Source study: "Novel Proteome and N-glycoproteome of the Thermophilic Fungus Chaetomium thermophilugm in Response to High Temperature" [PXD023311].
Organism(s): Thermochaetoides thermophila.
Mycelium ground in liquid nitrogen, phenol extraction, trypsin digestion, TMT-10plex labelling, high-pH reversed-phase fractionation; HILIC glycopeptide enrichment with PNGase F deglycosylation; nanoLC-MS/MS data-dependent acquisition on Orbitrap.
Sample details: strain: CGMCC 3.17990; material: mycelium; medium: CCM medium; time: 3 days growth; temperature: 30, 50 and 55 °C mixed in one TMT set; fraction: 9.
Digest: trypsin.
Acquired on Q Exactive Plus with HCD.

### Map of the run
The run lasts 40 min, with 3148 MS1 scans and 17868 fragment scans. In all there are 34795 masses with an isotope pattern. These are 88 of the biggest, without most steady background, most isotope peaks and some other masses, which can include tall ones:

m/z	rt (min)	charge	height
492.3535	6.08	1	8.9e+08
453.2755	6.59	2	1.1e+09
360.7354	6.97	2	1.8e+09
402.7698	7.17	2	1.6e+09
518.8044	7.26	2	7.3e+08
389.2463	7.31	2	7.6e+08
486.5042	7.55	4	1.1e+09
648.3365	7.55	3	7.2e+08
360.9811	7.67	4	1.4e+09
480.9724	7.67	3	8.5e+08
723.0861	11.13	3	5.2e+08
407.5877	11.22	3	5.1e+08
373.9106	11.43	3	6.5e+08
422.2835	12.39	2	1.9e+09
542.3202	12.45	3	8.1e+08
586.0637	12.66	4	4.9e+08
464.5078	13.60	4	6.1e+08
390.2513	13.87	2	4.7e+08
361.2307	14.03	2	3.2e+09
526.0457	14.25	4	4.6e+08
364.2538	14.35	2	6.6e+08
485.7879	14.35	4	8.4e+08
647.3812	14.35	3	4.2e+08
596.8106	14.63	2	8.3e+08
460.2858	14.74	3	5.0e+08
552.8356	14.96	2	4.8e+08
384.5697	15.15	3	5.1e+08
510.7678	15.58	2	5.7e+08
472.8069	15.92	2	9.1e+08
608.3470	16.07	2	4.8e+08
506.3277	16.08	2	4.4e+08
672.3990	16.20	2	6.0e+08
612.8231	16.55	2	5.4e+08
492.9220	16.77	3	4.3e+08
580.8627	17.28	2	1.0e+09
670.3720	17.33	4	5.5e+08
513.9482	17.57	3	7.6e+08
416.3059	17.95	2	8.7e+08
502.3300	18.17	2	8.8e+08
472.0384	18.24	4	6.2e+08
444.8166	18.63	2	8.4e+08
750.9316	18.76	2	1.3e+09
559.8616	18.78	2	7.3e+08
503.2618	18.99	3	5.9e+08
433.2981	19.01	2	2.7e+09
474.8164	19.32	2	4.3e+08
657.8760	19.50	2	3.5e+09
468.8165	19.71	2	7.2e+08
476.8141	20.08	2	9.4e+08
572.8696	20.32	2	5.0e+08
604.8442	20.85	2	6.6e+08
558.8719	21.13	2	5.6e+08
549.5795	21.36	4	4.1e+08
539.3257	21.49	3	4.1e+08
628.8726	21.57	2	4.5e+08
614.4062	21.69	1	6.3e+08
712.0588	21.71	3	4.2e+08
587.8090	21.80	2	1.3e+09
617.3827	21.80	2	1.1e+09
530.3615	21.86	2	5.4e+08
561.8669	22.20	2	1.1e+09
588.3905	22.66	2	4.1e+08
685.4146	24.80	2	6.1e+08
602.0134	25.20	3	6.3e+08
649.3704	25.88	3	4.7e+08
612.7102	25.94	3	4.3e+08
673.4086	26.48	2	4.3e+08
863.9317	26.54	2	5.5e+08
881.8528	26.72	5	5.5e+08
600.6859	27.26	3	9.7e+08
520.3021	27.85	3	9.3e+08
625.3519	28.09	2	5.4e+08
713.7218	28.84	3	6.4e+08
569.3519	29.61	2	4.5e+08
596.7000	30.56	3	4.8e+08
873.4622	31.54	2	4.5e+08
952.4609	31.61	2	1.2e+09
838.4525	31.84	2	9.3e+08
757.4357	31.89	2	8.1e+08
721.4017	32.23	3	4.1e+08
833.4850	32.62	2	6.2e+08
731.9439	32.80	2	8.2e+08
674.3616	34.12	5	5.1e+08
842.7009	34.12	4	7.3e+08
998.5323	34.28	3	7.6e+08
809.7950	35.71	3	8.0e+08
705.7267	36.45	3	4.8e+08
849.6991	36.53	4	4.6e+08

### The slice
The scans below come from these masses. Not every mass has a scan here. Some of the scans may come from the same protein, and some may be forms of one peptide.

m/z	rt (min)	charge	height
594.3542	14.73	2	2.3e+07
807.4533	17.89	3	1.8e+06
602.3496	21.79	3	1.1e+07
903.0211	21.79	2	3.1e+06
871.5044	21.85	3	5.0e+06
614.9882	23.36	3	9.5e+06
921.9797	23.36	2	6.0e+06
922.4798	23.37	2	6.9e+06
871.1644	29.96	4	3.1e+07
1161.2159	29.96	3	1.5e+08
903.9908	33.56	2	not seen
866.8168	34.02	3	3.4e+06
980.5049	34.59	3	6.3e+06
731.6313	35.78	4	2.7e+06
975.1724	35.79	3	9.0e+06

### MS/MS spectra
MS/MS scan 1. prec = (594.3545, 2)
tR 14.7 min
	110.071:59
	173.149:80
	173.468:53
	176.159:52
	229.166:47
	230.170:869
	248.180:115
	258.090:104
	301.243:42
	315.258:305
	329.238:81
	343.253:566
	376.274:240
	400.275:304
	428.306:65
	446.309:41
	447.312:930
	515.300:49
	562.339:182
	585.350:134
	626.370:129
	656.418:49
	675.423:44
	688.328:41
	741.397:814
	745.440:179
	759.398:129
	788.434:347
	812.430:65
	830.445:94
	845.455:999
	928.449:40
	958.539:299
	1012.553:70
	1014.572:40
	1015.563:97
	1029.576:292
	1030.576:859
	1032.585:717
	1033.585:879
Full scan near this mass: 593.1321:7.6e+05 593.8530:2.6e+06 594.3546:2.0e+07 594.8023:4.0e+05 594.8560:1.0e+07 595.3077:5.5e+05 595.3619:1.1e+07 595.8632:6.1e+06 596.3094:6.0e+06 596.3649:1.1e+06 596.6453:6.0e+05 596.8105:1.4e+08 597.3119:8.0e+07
Best match: (+229.16)-LGPEDAK(+229.16) - 99%
Fragment matches: 230.17 [intact tag]; 315.26 [a1]; 343.25 [b1]; 376.27 [y1]; 400.28 [b2]; 447.31 [y2]; 562.34 [y3]; 585.35 [precursor-H2O++]; 626.37 [b4]; 741.40 [b5]; 788.43 [y5]; 812.43 [b6]; 845.46 [y6]

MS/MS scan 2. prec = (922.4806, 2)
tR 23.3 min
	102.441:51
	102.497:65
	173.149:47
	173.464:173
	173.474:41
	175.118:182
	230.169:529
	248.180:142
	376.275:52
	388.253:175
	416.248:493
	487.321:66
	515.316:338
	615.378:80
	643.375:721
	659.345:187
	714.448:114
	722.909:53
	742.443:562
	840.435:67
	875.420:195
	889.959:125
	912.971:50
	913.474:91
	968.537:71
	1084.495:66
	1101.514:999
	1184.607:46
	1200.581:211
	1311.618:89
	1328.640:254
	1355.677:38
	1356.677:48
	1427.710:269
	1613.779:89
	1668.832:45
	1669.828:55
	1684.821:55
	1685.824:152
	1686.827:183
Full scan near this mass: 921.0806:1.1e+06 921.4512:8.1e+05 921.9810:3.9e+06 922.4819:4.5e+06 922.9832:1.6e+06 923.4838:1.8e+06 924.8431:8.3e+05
Best match: (+229.16)-WVQVPESEGGGLAER isolated at M+1 - 99%
Fragment matches: 175.12 [y1]; 230.17 [intact tag]; 388.25 [a1]; 416.25 [b1]; 487.32 [a2]; 515.32 [b2]; 615.38 [a3]; 643.38 [b3]; 659.35 [y7]; 714.45 [a4]; 742.44 [b4]; 875.42 [y9]; 912.97 [precursor-H2O++]; 913.47 [precursor-NH3++]; 968.54 [b6]; 1084.50 [y11-NH3]; 1101.51 [y11]; 1184.61 [b8]; 1200.58 [y12]; 1311.62 [y13-NH3]; 1328.64 [y13]; 1355.68 [b11]; 1356.68 [b11 isotope]; 1427.71 [y14]; 1668.83 [b14]; 1669.83 [b14 isotope]

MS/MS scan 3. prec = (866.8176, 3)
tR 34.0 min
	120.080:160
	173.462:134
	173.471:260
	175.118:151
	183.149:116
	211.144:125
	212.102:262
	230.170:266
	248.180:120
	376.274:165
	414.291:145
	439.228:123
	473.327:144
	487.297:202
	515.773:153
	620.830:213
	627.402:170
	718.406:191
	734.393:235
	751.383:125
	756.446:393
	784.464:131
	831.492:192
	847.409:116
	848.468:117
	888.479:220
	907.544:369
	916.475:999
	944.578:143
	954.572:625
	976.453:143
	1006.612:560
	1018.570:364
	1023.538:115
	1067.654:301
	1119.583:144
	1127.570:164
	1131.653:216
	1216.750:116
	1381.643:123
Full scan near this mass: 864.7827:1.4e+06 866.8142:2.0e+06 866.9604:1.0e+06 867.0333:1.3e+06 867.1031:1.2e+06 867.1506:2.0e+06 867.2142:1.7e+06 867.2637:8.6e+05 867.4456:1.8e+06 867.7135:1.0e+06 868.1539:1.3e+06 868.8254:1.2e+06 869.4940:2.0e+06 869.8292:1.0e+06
Best match: (+229.16)-AIVNEC(+57.02)PNLNLLGLM(+15.99)TIGAIAR - 90%
Fragment matches: 175.12 [y1]; 230.17 [intact tag]; 414.29 [b2]; 439.23 [int(PNLN)]; 487.30 [y5]; 627.40 [b4]; 756.45 [b5]; 784.46 [y8-CH4SO]; 848.47 [y8]; 888.48 [a6]; 916.48 [b6]; 954.57 [y10-CH4SO]; 1018.57 [y10]; 1067.65 [y11-CH4SO]; 1127.57 [b8]; 1131.65 [y11]

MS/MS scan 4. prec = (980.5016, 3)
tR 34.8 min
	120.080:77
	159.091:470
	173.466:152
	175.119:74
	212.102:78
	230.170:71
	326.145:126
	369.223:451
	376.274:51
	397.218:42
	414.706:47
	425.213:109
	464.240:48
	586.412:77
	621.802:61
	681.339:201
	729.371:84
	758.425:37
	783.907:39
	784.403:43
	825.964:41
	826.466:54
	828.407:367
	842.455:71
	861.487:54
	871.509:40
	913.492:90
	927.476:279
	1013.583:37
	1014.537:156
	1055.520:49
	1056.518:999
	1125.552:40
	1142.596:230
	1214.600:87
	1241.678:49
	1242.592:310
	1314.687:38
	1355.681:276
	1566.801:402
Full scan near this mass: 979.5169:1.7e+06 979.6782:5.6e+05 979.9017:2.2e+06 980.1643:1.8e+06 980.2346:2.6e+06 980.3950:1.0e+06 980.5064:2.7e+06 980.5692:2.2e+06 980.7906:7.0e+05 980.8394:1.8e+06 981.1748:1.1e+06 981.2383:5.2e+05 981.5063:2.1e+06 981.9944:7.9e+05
Best match: (+229.16)-TLGDAALAAWDIPM(+15.99)ATEC(+57.02)FVNAK(+229.16) - 60% or (+229.16)-RLSAM(+15.99)MNELNVRHC(+57.02)PILIC(+57.02)NPR - 10% or another sequence or form - 30%
Different peptides fit this precursor.
Fragment matches, assuming the first: 120.08 [imm F]; 159.09 [imm W]; 230.17 [intact tag]; 376.27 [y1]; 758.43 [b6]; 871.51 [b7]; 1013.58 [b9]; 1314.69 [b11]

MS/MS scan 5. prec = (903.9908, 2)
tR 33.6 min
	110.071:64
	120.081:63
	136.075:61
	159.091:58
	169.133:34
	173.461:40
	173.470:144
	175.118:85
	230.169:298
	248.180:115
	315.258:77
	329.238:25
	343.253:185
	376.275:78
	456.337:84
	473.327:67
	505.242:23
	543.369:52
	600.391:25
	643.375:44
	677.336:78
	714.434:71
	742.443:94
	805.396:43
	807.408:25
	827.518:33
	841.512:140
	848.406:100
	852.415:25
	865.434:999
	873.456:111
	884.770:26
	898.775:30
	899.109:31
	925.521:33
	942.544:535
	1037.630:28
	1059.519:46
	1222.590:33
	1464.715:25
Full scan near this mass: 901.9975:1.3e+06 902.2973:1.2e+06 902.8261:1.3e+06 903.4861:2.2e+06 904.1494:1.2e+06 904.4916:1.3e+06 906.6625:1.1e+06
Best match: (+229.16)-ILSGNLDPPYFWR - 95%
Fragment matches: 120.08 [imm F]; 136.08 [imm Y]; 159.09 [imm W]; 175.12 [y1]; 230.17 [intact tag]; 315.26 [a1]; 343.25 [b1]; 456.34 [b2]; 505.24 [int(PPYF)]; 543.37 [b3]; 600.39 [b4]; 714.43 [b5]; 827.52 [b6]; 848.41 [y6-NH3]; 865.43 [y6]; 925.52 [b7-NH3]; 942.54 [b7]; 1464.72 [y12]

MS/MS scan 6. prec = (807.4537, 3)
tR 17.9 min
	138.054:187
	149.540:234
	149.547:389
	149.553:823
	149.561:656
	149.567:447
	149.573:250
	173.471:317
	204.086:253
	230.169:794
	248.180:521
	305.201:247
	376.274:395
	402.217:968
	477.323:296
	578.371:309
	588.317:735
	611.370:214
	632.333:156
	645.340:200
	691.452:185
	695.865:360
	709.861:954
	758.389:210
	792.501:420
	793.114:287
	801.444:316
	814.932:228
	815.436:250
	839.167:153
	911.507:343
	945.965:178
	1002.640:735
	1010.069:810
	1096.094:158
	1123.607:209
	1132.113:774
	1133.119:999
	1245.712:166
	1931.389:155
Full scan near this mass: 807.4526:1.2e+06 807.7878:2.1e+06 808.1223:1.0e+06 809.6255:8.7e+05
Best match: (+229.16)-GN(+0.98)EATK(+229.16)DNEPITLTTK(+229.16) - 98%
Fragment matches: 230.17 [intact tag]; 376.27 [y1]; 402.22 [b2]; 477.32 [y2]; 578.37 [y3]; 588.32 [b7++]; 645.34 [b8++]; 691.45 [y4]; 709.86 [b9++]; 758.39 [b10++]; 792.50 [y5]; 801.44 [precursor-H2O+++]; 814.93 [b11++]; 815.44 [b11++ isotope]; 1002.64 [y7]; 1010.07 [y14++]; 1245.71 [y9]

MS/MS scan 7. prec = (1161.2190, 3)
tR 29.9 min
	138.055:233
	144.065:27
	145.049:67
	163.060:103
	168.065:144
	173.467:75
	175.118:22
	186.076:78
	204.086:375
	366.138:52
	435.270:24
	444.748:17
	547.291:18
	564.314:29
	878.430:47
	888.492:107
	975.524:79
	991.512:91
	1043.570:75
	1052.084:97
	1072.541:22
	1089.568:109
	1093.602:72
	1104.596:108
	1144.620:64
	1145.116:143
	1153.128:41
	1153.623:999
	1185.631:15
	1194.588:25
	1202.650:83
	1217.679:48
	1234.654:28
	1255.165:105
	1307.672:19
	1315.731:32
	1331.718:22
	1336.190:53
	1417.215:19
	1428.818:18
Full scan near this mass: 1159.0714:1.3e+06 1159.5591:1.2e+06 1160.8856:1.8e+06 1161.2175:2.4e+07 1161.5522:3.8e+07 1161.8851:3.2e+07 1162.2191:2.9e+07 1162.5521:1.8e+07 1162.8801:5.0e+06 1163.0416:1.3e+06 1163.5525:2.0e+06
Best match: (+229.16)-N(+1378.48)TTELILNSPNIEIFR - 90%
Fragment matches: 138.06 [HexNAc fragment oxonium]; 144.07 [HexNAc fragment oxonium]; 168.07 [HexNAc-2H2O oxonium]; 175.12 [y1]; 186.08 [HexNAc-H2O oxonium]; 204.09 [HexNAc oxonium]; 366.14 [HexHexNAc oxonium]; 435.27 [y3]; 444.75 [y7++]; 547.29 [y4-NH3]; 564.31 [y4]; 888.49 [y7]; 975.52 [y8]; 1052.08 [Y0++]; 1072.54 [y9-NH3]; 1089.57 [y9]; 1153.62 [Y1++]; 1185.63 [y10-NH3]; 1202.65 [y10]; 1255.17 [Y2++]; 1315.73 [y11]; 1336.19 [Y3++]; 1417.22 [Y4++]; 1428.82 [y12]

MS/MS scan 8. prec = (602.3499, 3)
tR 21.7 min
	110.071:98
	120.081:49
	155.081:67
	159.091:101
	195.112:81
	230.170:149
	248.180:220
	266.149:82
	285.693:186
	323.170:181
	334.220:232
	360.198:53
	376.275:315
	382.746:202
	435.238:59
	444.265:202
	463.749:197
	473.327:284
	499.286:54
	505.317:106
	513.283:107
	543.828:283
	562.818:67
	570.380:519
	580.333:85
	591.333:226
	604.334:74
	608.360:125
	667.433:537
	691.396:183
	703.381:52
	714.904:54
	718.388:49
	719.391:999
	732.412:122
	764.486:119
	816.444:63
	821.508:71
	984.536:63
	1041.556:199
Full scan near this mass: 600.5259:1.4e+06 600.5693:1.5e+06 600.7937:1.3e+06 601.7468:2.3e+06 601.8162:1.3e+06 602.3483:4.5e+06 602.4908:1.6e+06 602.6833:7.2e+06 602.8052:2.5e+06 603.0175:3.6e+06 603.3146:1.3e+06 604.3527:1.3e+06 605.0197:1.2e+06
Best match: (+229.16)-VDFQPPAGPPPPK(+229.16) - 99%
Fragment matches: 120.08 [imm F]; 155.08 [int(GP)]; 195.11 [int(PP)]; 230.17 [intact tag]; 266.15 [int(PPA)]; 285.69 [y3++]; 323.17 [int(QPP)]; 334.22 [y4++]; 376.28 [y1]; 382.75 [y5++]; 444.27 [b2]; 473.33 [y2]; 543.83 [y9++]; 570.38 [y3]; 591.33 [b3]; 667.43 [y4]; 691.40 [a4]; 719.39 [b4]; 764.49 [y5]; 816.44 [b5]; 821.51 [y6]; 984.54 [b7]; 1041.56 [b8]

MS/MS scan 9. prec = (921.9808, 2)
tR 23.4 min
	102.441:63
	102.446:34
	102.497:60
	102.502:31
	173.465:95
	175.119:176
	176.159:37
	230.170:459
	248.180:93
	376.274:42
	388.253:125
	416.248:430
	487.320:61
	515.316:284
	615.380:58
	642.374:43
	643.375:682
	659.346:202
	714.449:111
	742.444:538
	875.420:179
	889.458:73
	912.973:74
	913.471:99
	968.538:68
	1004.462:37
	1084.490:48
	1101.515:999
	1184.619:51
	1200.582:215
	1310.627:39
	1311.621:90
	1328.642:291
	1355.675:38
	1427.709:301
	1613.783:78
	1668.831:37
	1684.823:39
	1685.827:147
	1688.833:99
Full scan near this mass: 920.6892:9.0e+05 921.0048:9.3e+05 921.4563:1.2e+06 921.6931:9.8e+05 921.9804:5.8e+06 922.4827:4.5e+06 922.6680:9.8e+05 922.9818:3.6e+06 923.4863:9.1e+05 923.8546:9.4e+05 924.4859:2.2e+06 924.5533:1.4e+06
Best match: (+229.16)-WVQVPESEGGGLAER - 99%
Fragment matches: 175.12 [y1]; 230.17 [intact tag]; 388.25 [a1]; 416.25 [b1]; 487.32 [a2]; 515.32 [b2]; 615.38 [a3]; 643.38 [b3]; 659.35 [y7]; 714.45 [a4]; 742.44 [b4]; 875.42 [y9]; 912.97 [precursor-H2O++]; 913.47 [precursor-NH3++]; 968.54 [b6]; 1004.46 [y10]; 1084.49 [y11-NH3]; 1101.52 [y11]; 1184.62 [b8]; 1200.58 [y12]; 1310.63 [y13-H2O]; 1311.62 [y13-NH3]; 1328.64 [y13]; 1355.68 [b11]; 1427.71 [y14]; 1668.83 [b14]

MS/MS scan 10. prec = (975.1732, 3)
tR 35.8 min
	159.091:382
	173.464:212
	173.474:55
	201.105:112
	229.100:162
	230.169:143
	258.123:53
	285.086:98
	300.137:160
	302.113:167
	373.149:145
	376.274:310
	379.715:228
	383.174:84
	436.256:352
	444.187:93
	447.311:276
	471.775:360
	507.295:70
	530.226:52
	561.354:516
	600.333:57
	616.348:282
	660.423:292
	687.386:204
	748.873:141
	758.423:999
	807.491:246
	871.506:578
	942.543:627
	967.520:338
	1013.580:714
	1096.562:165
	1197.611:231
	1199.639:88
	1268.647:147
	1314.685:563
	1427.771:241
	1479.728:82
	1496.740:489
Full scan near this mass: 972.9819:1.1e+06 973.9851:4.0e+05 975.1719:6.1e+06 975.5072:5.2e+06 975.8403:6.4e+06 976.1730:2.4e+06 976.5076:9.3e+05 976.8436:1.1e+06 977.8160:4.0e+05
Best match: (+229.16)-TLGDAALAAWDIPMATEC(+57.02)FVNAK(+229.16) - 99%
Fragment matches: 159.09 [imm W]; 201.11 [int(PM-CO)]; 229.10 [int(PM)]; 230.17 [intact tag]; 258.12 [int(AW)]; 300.14 [int(PMA)]; 302.11 [int(WD)]; 373.15 [int(AWD)]; 376.27 [y1]; 444.19 [int(AAWD)]; 447.31 [y2]; 530.23 [int(PMATE)]; 561.35 [y3]; 616.35 [b4]; 660.42 [y4]; 687.39 [b5]; 748.87 [y11++]; 758.42 [b6]; 807.49 [y5]; 871.51 [b7]; 942.54 [b8]; 967.52 [y6]; 1013.58 [b9]; 1096.56 [y7]; 1197.61 [y8]; 1268.65 [y9]; 1314.69 [b11]; 1427.77 [b12]; 1496.74 [y11]

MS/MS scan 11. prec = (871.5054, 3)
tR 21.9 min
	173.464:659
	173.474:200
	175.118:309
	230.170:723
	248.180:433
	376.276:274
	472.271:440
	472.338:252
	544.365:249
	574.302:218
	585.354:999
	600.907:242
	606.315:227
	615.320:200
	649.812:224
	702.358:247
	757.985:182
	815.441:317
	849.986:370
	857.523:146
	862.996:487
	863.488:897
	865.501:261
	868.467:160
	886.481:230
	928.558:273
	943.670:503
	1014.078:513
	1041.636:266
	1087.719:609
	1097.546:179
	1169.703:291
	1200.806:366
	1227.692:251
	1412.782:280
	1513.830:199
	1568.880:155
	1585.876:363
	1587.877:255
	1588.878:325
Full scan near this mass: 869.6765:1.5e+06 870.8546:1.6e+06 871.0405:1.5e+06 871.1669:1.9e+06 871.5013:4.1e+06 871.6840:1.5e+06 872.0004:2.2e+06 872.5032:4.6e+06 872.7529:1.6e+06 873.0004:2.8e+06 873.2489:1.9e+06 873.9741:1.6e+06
Best match: (+229.16)-NQLPGENDNSIIGSPLK(+229.16)K(+229.16) isolated at M+1 - 90%
Fragment matches: 230.17 [intact tag]; 376.28 [y1]; 472.27 [b2]; 472.34 [y4++]; 544.37 [y6++]; 585.35 [b3]; 600.91 [y7++]; 757.99 [y10++]; 865.50 [precursor-NH3+++]; 868.47 [b6]; 943.67 [y4]; 1014.08 [y15++]; 1087.72 [y6]; 1097.55 [b8]; 1200.81 [y7]

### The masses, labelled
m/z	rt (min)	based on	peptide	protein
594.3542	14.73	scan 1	(+229.16)-LGPEDAK(+229.16)	DUF7918 domain-containing protein (G0SAM4)
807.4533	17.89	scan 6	(+229.16)-GN(+0.98)EATK(+229.16)DNEPITLTTK(+229.16)	Coatomer subunit beta' (G0S7Y9)
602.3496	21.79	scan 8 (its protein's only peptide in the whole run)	(+229.16)-VDFQPPAGPPPPK(+229.16)	WW domain-containing protein (G0S036) (rests on one peptide)
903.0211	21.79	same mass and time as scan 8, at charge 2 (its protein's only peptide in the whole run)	(+229.16)-VDFQPPAGPPPPK(+229.16)	WW domain-containing protein (G0S036) (rests on one peptide)
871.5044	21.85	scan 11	(+229.16)-NQLPGENDNSIIGSPLK(+229.16)K(+229.16) isolated at M+1	DUF7918 domain-containing protein (G0SAM4)
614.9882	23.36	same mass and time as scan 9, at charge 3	(+229.16)-WVQVPESEGGGLAER	DUF7918 domain-containing protein (G0SAM4)
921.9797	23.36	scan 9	(+229.16)-WVQVPESEGGGLAER	DUF7918 domain-containing protein (G0SAM4)
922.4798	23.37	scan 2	(+229.16)-WVQVPESEGGGLAER isolated at M+1	DUF7918 domain-containing protein (G0SAM4)
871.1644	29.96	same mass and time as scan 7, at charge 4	(+229.16)-N(+1378.48)TTELILNSPNIEIFR	Tyrosinase copper-binding domain-containing protein (G0S2W4)
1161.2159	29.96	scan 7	(+229.16)-N(+1378.48)TTELILNSPNIEIFR	Tyrosinase copper-binding domain-containing protein (G0S2W4)
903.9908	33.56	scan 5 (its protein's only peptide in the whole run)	(+229.16)-ILSGNLDPPYFWR	Phosphoinositide phospholipase C (G0S514) (rests on one peptide)
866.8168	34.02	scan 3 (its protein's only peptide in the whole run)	(+229.16)-AIVNEC(+57.02)PNLNLLGLM(+15.99)TIGAIAR	Pyridoxal phosphate homeostasis protein (G0RYP2) (rests on one peptide)
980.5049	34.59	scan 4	(+229.16)-TLGDAALAAWDIPM(+15.99)ATEC(+57.02)FVNAK(+229.16) (uncertain)	Coatomer subunit beta' (G0S7Y9), if the peptide is right
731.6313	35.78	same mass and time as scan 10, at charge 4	(+229.16)-TLGDAALAAWDIPMATEC(+57.02)FVNAK(+229.16)	Coatomer subunit beta' (G0S7Y9)
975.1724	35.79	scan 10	(+229.16)-TLGDAALAAWDIPMATEC(+57.02)FVNAK(+229.16)	Coatomer subunit beta' (G0S7Y9)

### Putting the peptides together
- Scans 1, 2, 9 and 11: 3 peptides of DUF7918 domain-containing protein (CTHT_0042800, G0SAM4, Chaetomium thermophilum). These scans cover residues 148-162, 449-455 and 515-532 of its 606 residues.
- Scans 6 and 10: 2 peptides of Coatomer subunit beta' (CTHT_0037490, G0S7Y9, Chaetomium thermophilum). These scans cover residues 328-343 and 671-693 of its 833 residues. Scan 4 may belong here too.